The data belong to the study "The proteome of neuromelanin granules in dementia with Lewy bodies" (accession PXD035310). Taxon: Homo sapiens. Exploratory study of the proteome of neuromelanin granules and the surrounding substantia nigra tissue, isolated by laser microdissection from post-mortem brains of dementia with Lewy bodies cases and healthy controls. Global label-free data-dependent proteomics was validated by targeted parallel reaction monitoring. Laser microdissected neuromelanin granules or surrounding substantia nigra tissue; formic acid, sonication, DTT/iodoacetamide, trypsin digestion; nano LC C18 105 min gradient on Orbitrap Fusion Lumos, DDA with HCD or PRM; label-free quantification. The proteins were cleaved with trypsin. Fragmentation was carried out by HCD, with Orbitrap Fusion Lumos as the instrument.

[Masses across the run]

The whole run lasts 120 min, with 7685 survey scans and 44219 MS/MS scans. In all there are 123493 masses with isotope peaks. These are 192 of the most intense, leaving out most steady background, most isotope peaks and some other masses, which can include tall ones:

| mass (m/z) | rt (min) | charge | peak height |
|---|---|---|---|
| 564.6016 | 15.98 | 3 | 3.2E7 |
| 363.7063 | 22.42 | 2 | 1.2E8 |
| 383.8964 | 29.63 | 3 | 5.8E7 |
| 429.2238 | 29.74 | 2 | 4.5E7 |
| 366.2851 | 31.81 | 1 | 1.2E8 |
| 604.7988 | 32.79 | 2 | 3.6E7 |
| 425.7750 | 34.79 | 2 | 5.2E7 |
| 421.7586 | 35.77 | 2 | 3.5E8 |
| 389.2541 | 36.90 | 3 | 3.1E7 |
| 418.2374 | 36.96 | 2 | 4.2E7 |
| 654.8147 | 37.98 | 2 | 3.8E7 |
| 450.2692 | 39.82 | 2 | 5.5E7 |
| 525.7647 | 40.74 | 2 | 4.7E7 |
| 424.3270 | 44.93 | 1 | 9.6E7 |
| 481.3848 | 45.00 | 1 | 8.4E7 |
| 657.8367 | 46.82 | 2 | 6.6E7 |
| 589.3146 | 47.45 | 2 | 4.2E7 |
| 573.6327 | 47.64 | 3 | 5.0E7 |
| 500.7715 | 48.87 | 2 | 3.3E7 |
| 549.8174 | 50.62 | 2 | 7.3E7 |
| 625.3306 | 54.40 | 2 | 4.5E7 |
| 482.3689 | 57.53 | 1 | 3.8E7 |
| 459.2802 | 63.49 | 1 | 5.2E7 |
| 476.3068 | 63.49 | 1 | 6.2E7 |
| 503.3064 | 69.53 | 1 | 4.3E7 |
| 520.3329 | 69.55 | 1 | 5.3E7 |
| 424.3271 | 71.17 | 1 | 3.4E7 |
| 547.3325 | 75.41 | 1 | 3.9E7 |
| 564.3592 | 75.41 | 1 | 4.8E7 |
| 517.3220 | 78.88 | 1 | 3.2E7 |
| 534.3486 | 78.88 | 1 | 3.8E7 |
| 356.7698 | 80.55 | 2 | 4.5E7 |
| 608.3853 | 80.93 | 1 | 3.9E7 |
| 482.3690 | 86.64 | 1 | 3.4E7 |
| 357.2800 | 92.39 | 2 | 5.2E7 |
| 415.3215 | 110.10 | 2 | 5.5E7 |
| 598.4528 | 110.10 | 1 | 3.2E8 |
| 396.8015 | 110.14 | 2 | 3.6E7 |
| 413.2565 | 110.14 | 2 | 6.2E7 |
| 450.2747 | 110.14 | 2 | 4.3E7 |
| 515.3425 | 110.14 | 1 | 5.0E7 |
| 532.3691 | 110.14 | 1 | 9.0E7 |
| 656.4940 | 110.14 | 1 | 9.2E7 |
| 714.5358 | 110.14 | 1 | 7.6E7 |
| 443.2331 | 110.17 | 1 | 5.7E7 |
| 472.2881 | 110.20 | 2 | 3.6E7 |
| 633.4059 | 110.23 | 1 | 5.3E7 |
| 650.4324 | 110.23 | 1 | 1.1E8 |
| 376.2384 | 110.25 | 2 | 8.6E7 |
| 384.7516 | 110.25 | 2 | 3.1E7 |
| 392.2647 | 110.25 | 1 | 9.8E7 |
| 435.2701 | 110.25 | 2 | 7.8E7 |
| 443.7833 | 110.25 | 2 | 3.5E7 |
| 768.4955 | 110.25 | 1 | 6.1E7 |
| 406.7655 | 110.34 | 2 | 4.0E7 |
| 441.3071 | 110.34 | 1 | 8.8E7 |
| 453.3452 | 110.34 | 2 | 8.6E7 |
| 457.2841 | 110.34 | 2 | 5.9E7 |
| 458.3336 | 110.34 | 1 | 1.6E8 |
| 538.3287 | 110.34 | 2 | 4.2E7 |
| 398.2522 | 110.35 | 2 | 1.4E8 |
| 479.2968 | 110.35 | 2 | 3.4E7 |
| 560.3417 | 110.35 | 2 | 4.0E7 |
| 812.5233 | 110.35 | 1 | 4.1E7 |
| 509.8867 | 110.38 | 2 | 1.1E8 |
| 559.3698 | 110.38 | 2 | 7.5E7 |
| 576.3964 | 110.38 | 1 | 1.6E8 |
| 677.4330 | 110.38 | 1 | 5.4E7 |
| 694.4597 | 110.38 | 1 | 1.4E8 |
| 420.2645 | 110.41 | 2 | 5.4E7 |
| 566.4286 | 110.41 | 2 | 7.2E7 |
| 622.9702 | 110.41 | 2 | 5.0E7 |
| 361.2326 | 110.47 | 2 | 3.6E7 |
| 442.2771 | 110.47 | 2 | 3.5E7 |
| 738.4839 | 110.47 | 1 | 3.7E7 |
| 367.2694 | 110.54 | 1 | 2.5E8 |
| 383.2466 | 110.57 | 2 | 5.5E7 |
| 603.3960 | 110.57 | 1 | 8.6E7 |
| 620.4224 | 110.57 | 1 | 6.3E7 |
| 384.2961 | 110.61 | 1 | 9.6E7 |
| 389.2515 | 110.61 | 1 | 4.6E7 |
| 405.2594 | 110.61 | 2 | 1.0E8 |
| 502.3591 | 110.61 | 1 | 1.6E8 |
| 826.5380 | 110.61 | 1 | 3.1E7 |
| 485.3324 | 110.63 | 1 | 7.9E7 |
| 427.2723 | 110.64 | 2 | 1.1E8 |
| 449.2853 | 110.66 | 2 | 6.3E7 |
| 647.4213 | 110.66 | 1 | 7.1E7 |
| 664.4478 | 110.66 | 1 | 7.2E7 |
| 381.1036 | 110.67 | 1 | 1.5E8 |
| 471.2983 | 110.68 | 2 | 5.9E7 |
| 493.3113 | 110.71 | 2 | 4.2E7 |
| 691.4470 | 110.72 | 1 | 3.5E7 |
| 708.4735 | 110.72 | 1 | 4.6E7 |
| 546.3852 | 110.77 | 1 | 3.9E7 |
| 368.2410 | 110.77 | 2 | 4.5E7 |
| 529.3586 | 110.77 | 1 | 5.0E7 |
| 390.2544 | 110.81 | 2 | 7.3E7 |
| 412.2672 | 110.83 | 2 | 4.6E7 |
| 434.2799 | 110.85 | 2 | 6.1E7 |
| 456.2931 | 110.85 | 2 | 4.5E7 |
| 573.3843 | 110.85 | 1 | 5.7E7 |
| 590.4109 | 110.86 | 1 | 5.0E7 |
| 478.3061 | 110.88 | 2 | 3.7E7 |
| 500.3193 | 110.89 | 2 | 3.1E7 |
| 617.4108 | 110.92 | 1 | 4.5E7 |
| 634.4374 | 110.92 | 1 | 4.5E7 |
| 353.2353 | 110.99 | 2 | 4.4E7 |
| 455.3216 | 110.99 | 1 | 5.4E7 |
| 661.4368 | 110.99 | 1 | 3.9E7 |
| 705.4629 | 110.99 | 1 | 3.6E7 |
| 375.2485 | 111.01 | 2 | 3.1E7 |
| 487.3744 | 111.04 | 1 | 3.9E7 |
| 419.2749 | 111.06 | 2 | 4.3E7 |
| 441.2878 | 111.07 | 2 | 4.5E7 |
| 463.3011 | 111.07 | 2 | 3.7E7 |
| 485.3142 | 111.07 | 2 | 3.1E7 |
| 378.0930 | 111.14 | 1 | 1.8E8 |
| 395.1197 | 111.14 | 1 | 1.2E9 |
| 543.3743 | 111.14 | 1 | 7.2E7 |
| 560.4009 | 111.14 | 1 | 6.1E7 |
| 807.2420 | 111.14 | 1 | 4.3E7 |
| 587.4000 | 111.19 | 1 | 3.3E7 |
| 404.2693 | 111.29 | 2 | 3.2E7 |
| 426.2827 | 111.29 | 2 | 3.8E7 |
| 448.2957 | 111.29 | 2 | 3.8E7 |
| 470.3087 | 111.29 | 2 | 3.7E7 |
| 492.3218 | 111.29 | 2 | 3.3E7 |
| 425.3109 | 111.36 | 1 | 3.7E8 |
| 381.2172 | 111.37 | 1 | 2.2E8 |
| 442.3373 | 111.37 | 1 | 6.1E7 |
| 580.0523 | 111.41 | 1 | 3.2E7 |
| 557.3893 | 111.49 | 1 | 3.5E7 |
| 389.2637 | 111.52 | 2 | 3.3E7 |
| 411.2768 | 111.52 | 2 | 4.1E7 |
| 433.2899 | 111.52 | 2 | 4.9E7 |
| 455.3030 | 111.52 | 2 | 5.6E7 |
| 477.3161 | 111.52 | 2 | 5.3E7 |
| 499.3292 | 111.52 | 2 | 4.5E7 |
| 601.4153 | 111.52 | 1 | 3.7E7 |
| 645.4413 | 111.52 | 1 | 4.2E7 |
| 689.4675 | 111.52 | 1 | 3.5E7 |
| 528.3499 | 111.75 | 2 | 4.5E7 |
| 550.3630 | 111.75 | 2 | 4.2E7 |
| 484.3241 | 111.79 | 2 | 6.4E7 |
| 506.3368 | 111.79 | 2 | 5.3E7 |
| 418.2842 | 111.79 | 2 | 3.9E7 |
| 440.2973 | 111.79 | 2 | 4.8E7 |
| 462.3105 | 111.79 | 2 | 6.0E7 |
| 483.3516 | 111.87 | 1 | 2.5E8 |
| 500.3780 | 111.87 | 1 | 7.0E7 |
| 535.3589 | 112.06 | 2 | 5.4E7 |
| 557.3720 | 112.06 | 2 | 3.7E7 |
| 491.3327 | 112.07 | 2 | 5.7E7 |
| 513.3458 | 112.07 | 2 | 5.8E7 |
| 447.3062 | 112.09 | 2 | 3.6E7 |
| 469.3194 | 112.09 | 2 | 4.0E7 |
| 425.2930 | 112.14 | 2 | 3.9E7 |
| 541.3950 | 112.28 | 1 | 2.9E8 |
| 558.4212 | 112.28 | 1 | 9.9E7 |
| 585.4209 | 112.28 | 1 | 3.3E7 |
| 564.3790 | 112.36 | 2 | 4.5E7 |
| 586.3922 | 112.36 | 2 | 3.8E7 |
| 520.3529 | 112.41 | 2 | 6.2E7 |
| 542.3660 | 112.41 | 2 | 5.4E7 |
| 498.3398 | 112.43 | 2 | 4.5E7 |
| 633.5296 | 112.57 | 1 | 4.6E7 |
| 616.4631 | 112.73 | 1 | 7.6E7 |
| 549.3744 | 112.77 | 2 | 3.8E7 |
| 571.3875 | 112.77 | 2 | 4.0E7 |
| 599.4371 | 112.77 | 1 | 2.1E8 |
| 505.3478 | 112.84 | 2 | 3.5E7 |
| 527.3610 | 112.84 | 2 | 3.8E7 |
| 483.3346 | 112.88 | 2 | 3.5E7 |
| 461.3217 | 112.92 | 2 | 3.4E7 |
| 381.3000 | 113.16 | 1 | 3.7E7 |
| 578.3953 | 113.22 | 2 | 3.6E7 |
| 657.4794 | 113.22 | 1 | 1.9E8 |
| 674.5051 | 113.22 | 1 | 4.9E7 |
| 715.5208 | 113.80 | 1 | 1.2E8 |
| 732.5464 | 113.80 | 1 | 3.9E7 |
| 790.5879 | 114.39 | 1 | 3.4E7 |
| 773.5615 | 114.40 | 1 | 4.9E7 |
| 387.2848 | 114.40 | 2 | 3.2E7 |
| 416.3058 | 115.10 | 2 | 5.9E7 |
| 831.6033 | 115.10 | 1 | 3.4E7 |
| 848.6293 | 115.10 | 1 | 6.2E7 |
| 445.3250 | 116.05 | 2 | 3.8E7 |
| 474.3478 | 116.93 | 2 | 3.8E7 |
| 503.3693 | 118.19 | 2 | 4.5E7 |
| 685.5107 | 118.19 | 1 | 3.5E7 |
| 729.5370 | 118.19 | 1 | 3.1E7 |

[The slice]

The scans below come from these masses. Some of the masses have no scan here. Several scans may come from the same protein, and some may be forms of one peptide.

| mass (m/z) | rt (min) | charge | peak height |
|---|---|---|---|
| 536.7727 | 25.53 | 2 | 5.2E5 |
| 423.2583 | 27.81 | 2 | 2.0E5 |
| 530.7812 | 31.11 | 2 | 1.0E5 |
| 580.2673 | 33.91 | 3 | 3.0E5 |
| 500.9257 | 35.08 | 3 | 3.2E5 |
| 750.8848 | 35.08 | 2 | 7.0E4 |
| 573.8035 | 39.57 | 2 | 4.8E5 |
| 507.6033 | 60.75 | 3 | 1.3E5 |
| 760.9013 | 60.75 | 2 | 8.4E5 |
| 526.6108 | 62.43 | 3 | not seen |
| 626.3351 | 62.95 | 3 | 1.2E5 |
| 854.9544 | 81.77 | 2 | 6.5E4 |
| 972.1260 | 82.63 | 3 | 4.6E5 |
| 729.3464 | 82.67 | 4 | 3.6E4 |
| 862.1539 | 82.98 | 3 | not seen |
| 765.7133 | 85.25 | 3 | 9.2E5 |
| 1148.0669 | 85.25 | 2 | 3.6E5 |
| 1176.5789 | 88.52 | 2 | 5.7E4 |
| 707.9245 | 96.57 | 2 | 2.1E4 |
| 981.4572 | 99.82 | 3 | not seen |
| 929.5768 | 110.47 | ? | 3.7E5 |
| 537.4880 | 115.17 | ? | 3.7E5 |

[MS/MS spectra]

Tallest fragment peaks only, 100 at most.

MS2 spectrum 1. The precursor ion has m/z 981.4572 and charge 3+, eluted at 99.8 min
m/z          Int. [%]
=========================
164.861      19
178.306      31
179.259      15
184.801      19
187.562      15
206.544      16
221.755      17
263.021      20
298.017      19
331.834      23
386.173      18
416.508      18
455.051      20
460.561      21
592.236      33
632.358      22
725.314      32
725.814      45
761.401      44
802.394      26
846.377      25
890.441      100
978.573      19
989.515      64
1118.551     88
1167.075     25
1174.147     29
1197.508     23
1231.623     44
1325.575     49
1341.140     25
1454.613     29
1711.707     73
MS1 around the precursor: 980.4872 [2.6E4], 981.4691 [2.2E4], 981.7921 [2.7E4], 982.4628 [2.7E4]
Assignments: b5-H2O (592.236); y6 (632.358); y7 (761.401); y8 (890.441); y9 (989.515); y10 (1118.551); b10 (1197.508); y11 (1231.623); b11 (1325.575); b12 (1454.613); b14 (1711.707)
Match: [Formyl]-SFPSYYTSHVQEEQIEVEETIEAAK (0.25)

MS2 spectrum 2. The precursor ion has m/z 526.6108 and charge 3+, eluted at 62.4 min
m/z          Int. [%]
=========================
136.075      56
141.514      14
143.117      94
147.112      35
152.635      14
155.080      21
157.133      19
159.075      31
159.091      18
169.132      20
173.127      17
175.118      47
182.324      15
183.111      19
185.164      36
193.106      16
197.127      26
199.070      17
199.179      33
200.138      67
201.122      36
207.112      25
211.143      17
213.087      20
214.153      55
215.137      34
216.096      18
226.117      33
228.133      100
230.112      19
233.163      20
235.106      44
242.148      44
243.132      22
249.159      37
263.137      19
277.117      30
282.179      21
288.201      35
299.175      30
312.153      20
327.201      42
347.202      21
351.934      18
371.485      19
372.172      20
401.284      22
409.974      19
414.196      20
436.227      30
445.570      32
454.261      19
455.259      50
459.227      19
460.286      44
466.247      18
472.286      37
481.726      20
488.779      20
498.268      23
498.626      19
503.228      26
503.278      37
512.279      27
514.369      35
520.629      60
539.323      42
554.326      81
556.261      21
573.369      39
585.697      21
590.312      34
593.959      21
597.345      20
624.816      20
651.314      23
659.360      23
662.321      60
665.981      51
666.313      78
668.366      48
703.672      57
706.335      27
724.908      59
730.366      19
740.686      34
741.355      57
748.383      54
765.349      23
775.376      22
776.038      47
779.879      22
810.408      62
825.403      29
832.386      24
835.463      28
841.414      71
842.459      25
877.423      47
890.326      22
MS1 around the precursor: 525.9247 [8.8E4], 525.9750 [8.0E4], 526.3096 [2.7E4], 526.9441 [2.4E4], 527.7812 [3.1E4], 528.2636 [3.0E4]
Assignments: y1 (147.112); a2 (200.138); y2-NH3 (201.122); b2 (228.133); b3 (327.201); b4 (455.259); y5 (503.278); b5 (554.326); y6 (590.312); y8-H2O (730.366); y8 (748.383); y9 (877.423)
Match: [Carbamidomethyl]-AVVQVFEGTSGIDAK (0.75)

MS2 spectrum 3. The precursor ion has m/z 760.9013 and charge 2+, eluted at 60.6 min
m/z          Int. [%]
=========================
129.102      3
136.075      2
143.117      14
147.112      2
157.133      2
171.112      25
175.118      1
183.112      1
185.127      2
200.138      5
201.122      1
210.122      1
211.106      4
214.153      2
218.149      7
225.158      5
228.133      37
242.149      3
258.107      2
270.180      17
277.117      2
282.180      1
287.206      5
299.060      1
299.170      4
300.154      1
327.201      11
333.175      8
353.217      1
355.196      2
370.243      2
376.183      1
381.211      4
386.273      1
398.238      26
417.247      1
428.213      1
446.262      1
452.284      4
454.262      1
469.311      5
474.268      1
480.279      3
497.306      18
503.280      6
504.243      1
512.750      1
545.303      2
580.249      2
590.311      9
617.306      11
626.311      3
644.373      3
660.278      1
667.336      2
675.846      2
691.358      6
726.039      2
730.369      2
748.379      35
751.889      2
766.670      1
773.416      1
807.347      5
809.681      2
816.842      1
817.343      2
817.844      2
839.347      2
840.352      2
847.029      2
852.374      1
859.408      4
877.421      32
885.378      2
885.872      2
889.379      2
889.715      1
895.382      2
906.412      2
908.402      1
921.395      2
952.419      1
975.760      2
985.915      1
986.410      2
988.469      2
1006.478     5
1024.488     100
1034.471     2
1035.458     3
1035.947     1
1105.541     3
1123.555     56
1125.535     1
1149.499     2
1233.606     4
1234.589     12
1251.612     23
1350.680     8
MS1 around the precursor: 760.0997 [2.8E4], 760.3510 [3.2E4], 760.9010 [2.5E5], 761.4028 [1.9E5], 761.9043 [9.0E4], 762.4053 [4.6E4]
Assignments: y1-H2O (129.102); a2 (143.117); y1 (147.112); b2 (171.112); y2-H2O (200.138); y2-NH3 (201.122); y2 (218.149); int. VQ (228.133); b3 (270.180); int. FE (277.117); int. IDA (300.154); int. VVQ (327.201); y3 (333.175); a4 (370.243); int. VFE (376.183); b4-NH3 (381.211); b4 (398.238); y4 (446.262); a5 (469.311); int. VQVF (474.268); b5-NH3 (480.279); b5 (497.306); y5 (503.280); int. QVFE (504.243); y10 2+ (512.750); y6 (590.311); y12-H2O 2+ (617.306); y12 2+ (626.311); b6 (644.373); y13-NH3 2+ (667.336); y13 2+ (675.846); y7 (691.358); y8-H2O (730.369); y8 (748.379); prec-H2O 2+ (751.889); b7 (773.416); y9-H2O (859.408); y9 (877.421); y10-H2O (1006.478); y10 (1024.488); y11-H2O (1105.541); y11 (1123.555); y12-H2O (1233.606); y12-NH3 (1234.589); y12 (1251.612); y13 (1350.680)
Match: AVVQVFEGTSGIDAK (0.99)

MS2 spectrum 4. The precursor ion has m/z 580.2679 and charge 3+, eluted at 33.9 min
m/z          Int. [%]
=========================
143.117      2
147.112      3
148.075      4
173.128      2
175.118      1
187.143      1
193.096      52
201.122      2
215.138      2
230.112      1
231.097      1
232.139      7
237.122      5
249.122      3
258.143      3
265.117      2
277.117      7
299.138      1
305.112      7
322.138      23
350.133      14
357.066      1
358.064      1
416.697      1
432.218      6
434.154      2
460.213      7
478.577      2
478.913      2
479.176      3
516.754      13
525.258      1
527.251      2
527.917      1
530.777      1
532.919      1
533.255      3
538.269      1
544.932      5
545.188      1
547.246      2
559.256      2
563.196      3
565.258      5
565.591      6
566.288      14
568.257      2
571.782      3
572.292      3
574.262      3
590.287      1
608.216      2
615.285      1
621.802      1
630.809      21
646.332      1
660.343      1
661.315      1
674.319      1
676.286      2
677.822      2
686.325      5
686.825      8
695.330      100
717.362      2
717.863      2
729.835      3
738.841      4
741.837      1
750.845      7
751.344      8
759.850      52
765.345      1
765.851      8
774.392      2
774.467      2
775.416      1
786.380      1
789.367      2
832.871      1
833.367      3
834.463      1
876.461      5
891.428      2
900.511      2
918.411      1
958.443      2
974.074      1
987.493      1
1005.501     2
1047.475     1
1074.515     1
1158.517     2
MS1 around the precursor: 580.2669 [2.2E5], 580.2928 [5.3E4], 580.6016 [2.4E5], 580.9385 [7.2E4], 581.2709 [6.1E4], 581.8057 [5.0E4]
Assignments: int. LS-CO (173.128); y1 (175.118); a1 (193.096); int. LS (201.122); y2 (232.139); y5-H2O 2+ (265.117); a2 (322.138); b2 (350.133); y7 2+ (416.697); y4 (432.218); y8 2+ (460.213); b3 (479.176); y9 2+ (516.754); y5 (547.246); y10 2+ (566.288); prec-H2O 3+ (574.262); b4 (608.216); y11-H2O 2+ (621.802); y11 2+ (630.809); y6 (676.286); y12-H2O 2+ (686.325); y12-H2O 2+ iso1 (686.825); y12 2+ (695.330); y13-H2O 2+ (750.845); y13-NH3 2+ (751.344); y13 2+ (759.850)
Match: [Carbamidomethyl]-YEEEVLSREDAEGR (0.85)

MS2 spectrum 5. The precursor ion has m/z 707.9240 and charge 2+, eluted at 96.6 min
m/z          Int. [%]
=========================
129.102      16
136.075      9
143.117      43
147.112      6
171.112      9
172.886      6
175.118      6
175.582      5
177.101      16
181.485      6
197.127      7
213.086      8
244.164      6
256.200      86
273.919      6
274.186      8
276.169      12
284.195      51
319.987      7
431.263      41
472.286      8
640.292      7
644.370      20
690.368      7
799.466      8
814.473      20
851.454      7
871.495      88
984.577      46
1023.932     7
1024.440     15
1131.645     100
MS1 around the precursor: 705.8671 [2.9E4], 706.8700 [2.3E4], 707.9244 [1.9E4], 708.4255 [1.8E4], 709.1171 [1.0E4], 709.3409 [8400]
Assignments: a1 (143.117); b1 (171.112); y1 (175.118); a2 (256.200); y2 (274.186); b2 (284.195); b3 (431.263); y4 (472.286); y6 (644.370); y8 (814.473); y9 (871.495); y10 (984.577); y11 (1131.645)
Match: [Carbamidomethyl]-ILFIGGITAPTVR (0.85)

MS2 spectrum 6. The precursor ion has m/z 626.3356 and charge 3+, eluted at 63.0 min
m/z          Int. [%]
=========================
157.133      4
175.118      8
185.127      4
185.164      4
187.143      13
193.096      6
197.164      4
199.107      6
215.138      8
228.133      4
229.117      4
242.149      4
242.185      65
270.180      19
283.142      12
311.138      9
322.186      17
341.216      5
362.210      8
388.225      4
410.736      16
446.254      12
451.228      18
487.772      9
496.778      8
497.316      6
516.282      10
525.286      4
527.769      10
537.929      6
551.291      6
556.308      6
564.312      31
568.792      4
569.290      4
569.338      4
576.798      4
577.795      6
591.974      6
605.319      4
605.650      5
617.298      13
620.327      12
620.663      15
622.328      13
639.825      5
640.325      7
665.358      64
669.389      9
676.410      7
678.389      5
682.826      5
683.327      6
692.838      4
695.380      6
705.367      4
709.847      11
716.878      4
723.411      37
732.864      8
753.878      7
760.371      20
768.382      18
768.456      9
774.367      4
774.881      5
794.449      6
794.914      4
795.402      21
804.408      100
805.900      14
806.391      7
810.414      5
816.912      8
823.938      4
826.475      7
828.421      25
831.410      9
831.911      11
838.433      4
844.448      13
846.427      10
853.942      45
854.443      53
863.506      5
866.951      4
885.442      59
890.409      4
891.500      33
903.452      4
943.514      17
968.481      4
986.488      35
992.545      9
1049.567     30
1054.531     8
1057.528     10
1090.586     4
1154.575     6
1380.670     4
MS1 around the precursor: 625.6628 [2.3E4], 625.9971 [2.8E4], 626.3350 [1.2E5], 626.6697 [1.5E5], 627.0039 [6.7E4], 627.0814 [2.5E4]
Assignments: y1 (175.118); int. TL-CO (187.143); int. TL (215.138); a2 (242.185); b2 (270.180); y2 (322.186); b3 (341.216); b6 2+ (362.210); b7 2+ (410.736); b8 2+ (446.254); y3 (451.228); b9-H2O 2+ (487.772); b9 2+ (496.778); b4 (497.316); b10-H2O 2+ (516.282); b10 2+ (525.286); y4 (564.312); y10-H2O 2+ (568.792); y10-H2O 2+ iso1 (569.290); y10 2+ (577.795); prec-H2O 3+ (620.327); prec-H2O 3+ iso1 (620.663); y5 (665.358); b13-NH3 2+ (705.367); b6 (723.411); y13-NH3 2+ (760.371); y14-H2O 2+ (795.402); y14 2+ (804.408); y6-H2O (810.414); y6 (828.421); y15 2+ (853.942); y15 2+ iso1 (854.443); a8 (863.506); y7 (885.442); b8 (891.500); y8-H2O (968.481); y8 (986.488); b9 (992.545); b10 (1049.567); y9 (1057.528); y10 (1154.575); y12 (1380.670)
Match: [Carbamidomethyl]-LVARPEPATGYTLEFR (0.85)

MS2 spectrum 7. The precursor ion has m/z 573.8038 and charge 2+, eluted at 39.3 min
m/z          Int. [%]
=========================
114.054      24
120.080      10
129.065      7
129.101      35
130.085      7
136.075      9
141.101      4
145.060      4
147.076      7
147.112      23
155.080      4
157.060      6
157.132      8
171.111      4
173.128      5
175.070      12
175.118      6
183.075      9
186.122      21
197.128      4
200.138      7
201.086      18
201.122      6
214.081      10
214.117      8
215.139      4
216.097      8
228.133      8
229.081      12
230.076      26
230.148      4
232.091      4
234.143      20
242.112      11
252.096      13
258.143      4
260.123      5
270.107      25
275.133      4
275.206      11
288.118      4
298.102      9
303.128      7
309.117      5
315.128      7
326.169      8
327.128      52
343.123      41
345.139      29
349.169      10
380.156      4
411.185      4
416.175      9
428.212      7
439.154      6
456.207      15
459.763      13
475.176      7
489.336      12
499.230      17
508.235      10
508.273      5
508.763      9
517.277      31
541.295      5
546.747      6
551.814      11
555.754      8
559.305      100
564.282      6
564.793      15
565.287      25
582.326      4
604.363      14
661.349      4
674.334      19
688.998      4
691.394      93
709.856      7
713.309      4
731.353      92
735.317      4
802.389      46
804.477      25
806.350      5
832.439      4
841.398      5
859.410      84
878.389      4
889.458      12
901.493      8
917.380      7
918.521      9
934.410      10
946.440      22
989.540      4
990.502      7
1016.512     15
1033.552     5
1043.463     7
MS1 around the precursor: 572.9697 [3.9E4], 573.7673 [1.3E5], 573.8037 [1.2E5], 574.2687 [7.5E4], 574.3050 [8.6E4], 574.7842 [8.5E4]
Assignments: b1 (114.054); y1-H2O (129.101); y1-NH3 (130.085); y1 (147.112); a2 (201.086); b2 (229.081); y2 (275.206); a3 (315.128); b3 (343.123); a4 (428.212); b4 (456.207); y8 2+ (459.763); y4 (489.336); y9-H2O 2+ (508.273); y9-NH3 2+ (508.763); y9 2+ (517.277); prec-H2O 2+ (564.793); prec-NH3 2+ (565.287); y5 (604.363); y6 (691.394); y7 (804.477); y8-NH3 (901.493); y8 (918.521); y9-NH3 (1016.512); y9 (1033.552)
Match: [Acetyl]-ADNLSDTLKK (0.99)

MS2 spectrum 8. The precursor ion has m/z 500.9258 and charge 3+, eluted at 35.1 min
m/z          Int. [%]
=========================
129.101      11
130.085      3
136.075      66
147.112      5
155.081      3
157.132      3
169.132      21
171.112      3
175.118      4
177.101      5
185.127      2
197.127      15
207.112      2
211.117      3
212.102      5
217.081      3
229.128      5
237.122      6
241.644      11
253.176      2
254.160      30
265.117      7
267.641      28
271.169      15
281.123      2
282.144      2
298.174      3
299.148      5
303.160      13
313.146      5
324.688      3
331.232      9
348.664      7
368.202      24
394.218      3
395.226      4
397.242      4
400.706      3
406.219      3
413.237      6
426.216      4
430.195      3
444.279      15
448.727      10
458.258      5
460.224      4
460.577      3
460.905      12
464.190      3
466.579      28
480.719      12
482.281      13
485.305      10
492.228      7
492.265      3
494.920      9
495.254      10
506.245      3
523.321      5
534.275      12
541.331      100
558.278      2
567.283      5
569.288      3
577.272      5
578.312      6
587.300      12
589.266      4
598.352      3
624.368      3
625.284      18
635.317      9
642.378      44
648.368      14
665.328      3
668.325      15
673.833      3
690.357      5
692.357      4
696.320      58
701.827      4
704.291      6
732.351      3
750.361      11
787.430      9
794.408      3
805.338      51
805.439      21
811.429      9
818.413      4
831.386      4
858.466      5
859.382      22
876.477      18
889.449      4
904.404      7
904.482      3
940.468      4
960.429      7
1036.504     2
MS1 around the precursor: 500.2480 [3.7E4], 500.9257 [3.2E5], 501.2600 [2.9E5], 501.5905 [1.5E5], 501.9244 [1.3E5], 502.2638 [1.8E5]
Assignments: y1-H2O (129.101); y1-NH3 (130.085); immonium Y (136.075); y1 (147.112); int. PN (212.102); int. YT-CO (237.122); b2 (254.160); int. YT (265.117); y5 2+ (271.169); int. PPS (282.144); int. PSL (298.174); b5 2+ (313.146); b6 2+ (348.664); b3 (368.202); y7-H2O 2+ (394.218); int. PPSL (395.226); b7 2+ (430.195); y4 (444.279); b8 2+ (480.719); prec-H2O 3+ (494.920); prec-H2O 3+ iso1 (495.254); y5-H2O (523.321); y5 (541.331); y10-H2O 2+ (558.278); y10 2+ (567.283); y6-H2O (624.368); b5 (625.284); y6 (642.378); a6 (668.325); b6 (696.320); y7-H2O (787.430); y7 (805.439); a7 (831.386); y8-H2O (858.466); b7 (859.382); y8 (876.477); b8 (960.429); y9 (1036.504)
Match: RPNPC[Carbamidomethyl]AYTPPSLK (0.99)

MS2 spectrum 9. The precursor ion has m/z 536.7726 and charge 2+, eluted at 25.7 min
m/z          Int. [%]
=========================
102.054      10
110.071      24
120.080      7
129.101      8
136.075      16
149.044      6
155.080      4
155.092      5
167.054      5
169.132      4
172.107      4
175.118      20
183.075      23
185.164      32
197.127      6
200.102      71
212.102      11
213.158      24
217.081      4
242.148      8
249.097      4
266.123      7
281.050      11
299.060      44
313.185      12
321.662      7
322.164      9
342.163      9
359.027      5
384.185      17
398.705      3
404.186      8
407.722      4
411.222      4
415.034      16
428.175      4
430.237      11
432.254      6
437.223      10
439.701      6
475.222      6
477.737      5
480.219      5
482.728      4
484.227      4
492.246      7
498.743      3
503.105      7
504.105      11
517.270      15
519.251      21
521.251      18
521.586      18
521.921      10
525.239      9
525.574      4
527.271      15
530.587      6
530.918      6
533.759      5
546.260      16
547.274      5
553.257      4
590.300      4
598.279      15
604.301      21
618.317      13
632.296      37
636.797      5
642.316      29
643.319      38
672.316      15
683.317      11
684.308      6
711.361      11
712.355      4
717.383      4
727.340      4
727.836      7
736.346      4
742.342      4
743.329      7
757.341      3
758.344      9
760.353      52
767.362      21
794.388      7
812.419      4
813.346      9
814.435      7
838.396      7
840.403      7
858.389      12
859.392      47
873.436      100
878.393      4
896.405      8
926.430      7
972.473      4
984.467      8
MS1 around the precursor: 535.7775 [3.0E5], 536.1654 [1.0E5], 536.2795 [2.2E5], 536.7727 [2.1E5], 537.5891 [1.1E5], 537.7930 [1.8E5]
Assignments: a2 (172.107); y1 (175.118); b2-NH3 (183.075); b2 (200.102); b3 (313.185); y3 (404.186); y7 2+ (437.223); y8-H2O 2+ (492.246); y4 (517.270); y5 (632.296); y6-H2O (742.342); y6-NH3 (743.329); y6 (760.353); y7 (873.436); y8-NH3 (984.467)
Match: AQLQDLNDR (0.99)
Another precursor seems to contribute: HQAFEAELHANADR (3+, m/z 536.92): b2 (266.123); y4 (475.222); b4 (484.227); y5 (546.260); y6 (683.317); b6 (684.308); b7 (813.346); b8 (926.430)

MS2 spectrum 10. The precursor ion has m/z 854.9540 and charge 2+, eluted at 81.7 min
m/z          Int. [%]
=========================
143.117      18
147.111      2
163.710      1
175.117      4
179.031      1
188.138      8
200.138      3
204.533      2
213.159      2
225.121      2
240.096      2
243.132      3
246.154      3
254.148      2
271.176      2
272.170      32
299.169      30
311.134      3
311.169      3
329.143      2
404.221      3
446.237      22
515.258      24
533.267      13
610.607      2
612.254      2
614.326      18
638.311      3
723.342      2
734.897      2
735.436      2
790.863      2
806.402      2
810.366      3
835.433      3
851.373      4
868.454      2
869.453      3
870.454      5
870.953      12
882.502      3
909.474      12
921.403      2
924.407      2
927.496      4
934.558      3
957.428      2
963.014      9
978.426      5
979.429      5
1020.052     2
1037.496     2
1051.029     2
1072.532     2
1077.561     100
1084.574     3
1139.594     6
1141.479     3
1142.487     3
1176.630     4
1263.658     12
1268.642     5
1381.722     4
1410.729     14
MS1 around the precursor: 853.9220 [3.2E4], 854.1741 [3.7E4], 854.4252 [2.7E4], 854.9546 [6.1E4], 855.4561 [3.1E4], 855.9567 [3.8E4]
Assignments: a1 (143.117); y1 (175.117); a2 (271.176); y2 (272.170); b2 (299.169); b3 (446.237); b4-H2O (515.258); b4 (533.267); b5-H2O (614.326); int. PPSQLD (638.311); y8 (909.474); y10 (1077.561); y11 (1176.630); y12 (1263.658); y13 (1410.729)
Match: [Carbamidomethyl]-IQFSVPAPPSQLDPR (0.70)

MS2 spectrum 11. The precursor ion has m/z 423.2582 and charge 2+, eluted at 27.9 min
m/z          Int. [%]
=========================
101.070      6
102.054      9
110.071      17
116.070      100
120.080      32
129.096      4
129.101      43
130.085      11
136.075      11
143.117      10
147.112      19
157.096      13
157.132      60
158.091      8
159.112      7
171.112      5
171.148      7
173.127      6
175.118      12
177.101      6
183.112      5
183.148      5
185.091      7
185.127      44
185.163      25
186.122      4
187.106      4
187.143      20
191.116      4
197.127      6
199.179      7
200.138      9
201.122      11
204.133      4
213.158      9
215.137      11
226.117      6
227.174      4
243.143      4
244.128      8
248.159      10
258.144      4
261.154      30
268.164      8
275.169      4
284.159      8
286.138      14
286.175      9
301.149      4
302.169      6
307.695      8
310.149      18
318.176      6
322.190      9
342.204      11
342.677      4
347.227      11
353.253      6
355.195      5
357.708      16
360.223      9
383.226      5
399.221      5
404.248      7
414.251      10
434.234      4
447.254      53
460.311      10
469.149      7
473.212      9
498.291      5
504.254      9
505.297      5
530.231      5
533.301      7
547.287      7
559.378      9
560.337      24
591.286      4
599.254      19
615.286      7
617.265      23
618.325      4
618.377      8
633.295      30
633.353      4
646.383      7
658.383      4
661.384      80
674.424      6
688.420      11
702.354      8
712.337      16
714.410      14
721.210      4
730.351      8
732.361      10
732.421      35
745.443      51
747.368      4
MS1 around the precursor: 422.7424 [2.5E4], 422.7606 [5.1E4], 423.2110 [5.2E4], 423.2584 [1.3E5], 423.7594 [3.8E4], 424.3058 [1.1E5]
Assignments: y1-H2O (129.101); y1-NH3 (130.085); y1 (147.112); a2 (157.132); b2 (185.127); y2-H2O (243.143); y2-NH3 (244.128); y2 (261.154); b3-H2O (268.164); int. TIS-H2O (284.159); b3 (286.175); int. SVN (301.149); int. TIS (302.169); y6-H2O 2+ (322.190); y7-H2O 2+ (357.708); y3 (360.223); prec-H2O 2+ (414.251); y4 (447.254); y5 (560.337); y6 (661.384); y7-H2O (714.410); y7 (732.421)
Match: LATISVNK (0.99)

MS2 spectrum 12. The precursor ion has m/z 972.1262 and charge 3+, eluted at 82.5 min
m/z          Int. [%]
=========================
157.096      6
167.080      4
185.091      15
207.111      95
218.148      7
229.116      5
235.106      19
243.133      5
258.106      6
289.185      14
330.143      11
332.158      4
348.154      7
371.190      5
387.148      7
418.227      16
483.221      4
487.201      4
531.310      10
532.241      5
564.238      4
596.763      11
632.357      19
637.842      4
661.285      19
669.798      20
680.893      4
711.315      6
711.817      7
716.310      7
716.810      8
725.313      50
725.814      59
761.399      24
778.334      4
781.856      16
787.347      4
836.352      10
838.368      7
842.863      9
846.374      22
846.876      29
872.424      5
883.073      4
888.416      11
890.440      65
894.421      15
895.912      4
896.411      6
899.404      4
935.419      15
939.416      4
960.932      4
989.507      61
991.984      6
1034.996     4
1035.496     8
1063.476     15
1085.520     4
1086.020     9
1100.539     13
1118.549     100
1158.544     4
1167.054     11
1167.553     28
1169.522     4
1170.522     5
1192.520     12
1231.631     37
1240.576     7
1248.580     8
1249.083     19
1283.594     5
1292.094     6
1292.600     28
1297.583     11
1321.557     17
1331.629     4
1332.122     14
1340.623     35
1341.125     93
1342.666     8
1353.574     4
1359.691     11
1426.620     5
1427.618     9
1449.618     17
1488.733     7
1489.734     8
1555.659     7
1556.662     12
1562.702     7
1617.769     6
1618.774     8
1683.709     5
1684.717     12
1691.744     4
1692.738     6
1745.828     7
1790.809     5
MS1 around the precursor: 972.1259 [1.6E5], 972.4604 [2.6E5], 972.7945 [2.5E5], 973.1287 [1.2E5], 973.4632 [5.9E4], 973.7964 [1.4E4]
Assignments: int. PS-CO (157.096); int. PS-H2O (167.080); int. PS (185.091); a2 (207.111); y2 (218.148); int. EV (229.116); b2 (235.106); int. IE (243.133); int. QE (258.106); y3 (289.185); int. PSY-H2O (330.143); b3 (332.158); int. PSY (348.154); int. EQI (371.190); int. QEE (387.148); y4 (418.227); int. EVEE (487.201); y5 (531.310); b5-H2O (564.238); y6 (632.357); y7 (761.399); b13 2+ (778.334); y8-H2O (872.424); y8 (890.440); y9 (989.507); y18 2+ (1034.996); y18 2+ iso1 (1035.496); y19 2+ (1085.520); y19 2+ iso1 (1086.020); y10-H2O (1100.539); y10 (1118.549); y20-NH3 2+ (1158.544); y20 2+ (1167.054); y20 2+ iso1 (1167.553); b10 (1169.522); b10 iso1 (1170.522); b20 2+ (1192.520); y11 (1231.631); y21 2+ (1248.580); y21 2+ iso1 (1249.083); y22-NH3 2+ (1283.594); y22 2+ (1292.094); b11 (1297.583); y23-H2O 2+ (1331.629); y23-NH3 2+ (1332.122); y23 2+ (1340.623); y23 2+ iso1 (1341.125); y12-NH3 (1342.666); y12 (1359.691); b12 (1426.620); y13 (1488.733); y13 iso1 (1489.734); b13 (1555.659); b13 iso1 (1556.662); y14 (1617.769); y14 iso1 (1618.774); b14 (1683.709); y15 (1745.828)
Match: SFPSYYTSHVQEEQIEVEETIEAAK (0.99)

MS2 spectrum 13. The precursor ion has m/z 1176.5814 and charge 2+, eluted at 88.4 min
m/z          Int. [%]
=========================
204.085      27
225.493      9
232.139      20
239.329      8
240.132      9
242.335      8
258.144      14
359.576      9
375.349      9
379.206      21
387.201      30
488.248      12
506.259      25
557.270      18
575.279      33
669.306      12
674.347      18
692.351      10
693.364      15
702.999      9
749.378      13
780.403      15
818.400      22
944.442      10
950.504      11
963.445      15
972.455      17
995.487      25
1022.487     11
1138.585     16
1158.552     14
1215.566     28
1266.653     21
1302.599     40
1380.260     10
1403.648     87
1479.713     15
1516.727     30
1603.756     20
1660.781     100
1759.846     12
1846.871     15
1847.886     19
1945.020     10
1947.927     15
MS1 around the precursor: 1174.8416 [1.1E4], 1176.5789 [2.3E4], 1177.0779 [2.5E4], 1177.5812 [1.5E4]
Assignments: y2 (232.139); b2-H2O (240.132); b2 (258.144); y3 (379.206); b3-H2O (387.201); b4-H2O (488.248); b4 (506.259); b5-H2O (575.279); b6-H2O (674.347); b6 (692.351); y6 (693.364); b7 (749.378); y7 (780.403); b8-H2O (818.400); y9 (995.487); y10 (1158.552); y11 (1215.566); y12 (1302.599); y13 (1403.648); y14 (1516.727); y15 (1603.756); y16 (1660.781); y17 (1759.846); y18 (1846.871); y18 iso1 (1847.886); y19 (1947.927)
Match: [Carbamidomethyl]-LSFTSVGSITSGYSQSSQVFGR (0.65)

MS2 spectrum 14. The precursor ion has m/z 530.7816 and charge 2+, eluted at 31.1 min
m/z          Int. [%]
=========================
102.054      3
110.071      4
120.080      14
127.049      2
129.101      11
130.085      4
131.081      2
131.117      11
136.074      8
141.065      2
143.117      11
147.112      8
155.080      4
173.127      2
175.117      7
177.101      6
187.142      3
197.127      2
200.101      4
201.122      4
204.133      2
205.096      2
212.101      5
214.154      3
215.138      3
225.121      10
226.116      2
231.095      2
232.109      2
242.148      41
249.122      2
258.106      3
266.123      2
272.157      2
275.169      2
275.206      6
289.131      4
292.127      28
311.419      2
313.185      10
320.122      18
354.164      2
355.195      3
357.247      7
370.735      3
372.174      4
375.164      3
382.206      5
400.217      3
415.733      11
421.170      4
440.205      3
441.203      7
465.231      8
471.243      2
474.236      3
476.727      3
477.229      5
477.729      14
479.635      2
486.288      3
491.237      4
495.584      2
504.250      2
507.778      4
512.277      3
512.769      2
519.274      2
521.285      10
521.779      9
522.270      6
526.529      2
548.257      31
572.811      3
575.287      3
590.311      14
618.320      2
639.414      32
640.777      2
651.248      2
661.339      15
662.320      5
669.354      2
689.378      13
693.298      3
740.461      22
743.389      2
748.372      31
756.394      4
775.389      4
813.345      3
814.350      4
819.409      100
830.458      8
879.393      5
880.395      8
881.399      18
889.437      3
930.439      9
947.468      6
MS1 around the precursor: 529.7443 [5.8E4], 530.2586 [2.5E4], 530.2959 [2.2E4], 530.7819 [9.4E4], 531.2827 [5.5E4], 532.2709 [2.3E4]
Assignments: y1 (175.117); a2 (214.154); b2-NH3 (225.121); b2 (242.148); int. ASL (272.157); b3 (313.185); b4-H2O (382.206); b4 (400.217); y9-H2O 2+ (465.231); y9 2+ (474.236); y4 (491.237); prec-NH3 2+ (522.270); y5 (548.257); y6 (661.339); y7 (748.372); y8 (819.409); y9-NH3 (930.439); y9 (947.468)
Match: IQASLGGC[Carbamidomethyl]VR (0.99)

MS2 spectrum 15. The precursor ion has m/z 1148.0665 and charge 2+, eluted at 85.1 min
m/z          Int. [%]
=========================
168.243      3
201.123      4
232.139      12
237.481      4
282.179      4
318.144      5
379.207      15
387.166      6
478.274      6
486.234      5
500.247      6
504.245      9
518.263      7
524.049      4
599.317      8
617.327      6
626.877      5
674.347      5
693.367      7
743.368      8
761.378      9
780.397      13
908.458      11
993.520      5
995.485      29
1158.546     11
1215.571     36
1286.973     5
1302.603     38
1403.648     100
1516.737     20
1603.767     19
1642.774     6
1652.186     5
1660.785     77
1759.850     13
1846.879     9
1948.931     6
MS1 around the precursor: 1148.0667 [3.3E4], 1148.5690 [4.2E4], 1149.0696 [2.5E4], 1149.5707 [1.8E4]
Assignments: b2 (201.123); y2 (232.139); y3 (379.207); y4 (478.274); b5-H2O (518.263); b6-H2O (617.327); b7-H2O (674.347); y6 (693.367); b8-H2O (761.378); y7 (780.397); y8 (908.458); b10 (993.520); y9 (995.485); y10 (1158.546); y11 (1215.571); y12 (1302.603); y13 (1403.648); y14 (1516.737); y15 (1603.767); y16-H2O (1642.774); y16 (1660.785); y17 (1759.850); y18 (1846.879)
Match: LSFTSVGSITSGYSQSSQVFGR (0.99)

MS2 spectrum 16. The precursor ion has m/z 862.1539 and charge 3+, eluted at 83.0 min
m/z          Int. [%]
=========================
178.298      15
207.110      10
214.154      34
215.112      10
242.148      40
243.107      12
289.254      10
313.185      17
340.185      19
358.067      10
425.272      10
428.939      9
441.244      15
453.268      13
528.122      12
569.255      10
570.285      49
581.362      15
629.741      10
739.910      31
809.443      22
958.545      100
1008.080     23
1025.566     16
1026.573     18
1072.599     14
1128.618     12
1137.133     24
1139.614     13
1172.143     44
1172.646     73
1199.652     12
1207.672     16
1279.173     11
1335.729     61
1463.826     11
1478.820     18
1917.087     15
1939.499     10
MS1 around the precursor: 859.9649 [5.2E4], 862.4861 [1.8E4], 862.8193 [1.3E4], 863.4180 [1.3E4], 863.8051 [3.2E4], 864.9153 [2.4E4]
Assignments: a2 (214.154); b2 (242.148); b3 (313.185); int. PIE (340.185); b4 (441.244); int. PIEI (453.268); b5 (570.285); int. PIEIK (581.362); y17 2+ (958.545); y18 2+ (1008.080); y9 (1025.566); y9 iso1 (1026.573); y19 2+ (1072.599); y10 (1139.614); y21 2+ (1172.143); y21 2+ iso1 (1172.646); y22 2+ (1207.672); y12 (1335.729); y13 (1463.826)
Match: [Carbamidomethyl]-IAAQEVPIEIKPVNPSPLSQLQR (0.35)

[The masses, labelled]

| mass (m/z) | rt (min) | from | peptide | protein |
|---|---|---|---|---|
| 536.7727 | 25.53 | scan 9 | AQLQDLNDR | NEFL |
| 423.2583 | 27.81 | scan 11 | LATISVNK | PCYOX1L |
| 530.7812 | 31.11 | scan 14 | IQASLGGC[Carbamidomethyl]VR | ACSL6 |
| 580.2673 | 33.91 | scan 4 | [Carbamidomethyl]-YEEEVLSREDAEGR | NEFL |
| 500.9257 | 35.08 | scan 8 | RPNPC[Carbamidomethyl]AYTPPSLK | PPP1R1B |
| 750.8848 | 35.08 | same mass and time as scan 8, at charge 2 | RPNPC[Carbamidomethyl]AYTPPSLK | PPP1R1B |
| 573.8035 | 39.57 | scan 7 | [Acetyl]-ADNLSDTLKK | a variant or close relative of RAP1GDS1 |
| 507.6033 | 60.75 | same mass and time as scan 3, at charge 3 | AVVQVFEGTSGIDAK | ATP6V1B2 |
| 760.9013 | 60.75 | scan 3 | AVVQVFEGTSGIDAK | ATP6V1B2 |
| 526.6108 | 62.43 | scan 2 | [Carbamidomethyl]-AVVQVFEGTSGIDAK (uncertain) | ATP6V1B2, if the peptide is right |
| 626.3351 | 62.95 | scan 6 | [Carbamidomethyl]-LVARPEPATGYTLEFR | FSCN1 |
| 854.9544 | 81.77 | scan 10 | [Carbamidomethyl]-IQFSVPAPPSQLDPR (uncertain) | PPP1R1B, if the peptide is right |
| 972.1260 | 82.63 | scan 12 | SFPSYYTSHVQEEQIEVEETIEAAK | NEFL |
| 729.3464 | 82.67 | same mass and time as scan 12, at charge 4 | SFPSYYTSHVQEEQIEVEETIEAAK | NEFL |
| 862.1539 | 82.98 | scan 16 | [Carbamidomethyl]-IAAQEVPIEIKPVNPSPLSQLQR (only a guess) | ACOT8, if the peptide is right |
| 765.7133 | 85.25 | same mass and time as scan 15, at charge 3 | LSFTSVGSITSGYSQSSQVFGR | NEFL |
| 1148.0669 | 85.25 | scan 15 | LSFTSVGSITSGYSQSSQVFGR | NEFL |
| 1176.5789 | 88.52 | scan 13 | [Carbamidomethyl]-LSFTSVGSITSGYSQSSQVFGR (uncertain) | NEFL, if the peptide is right |
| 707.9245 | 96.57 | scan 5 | [Carbamidomethyl]-ILFIGGITAPTVR | PTDSS1 |
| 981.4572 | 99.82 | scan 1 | [Formyl]-SFPSYYTSHVQEEQIEVEETIEAAK (only a guess) | NEFL, if the peptide is right |
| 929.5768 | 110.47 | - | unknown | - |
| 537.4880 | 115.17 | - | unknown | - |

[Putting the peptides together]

- Scans 4, 9, 12 and 15: 4 peptides of Neurofilament light polypeptide (NEFL, P07196). These scans cover residues 92-100, 178-191, 400-421 and 438-462 of its 543 residues. Scans 1 and 13 may belong here too.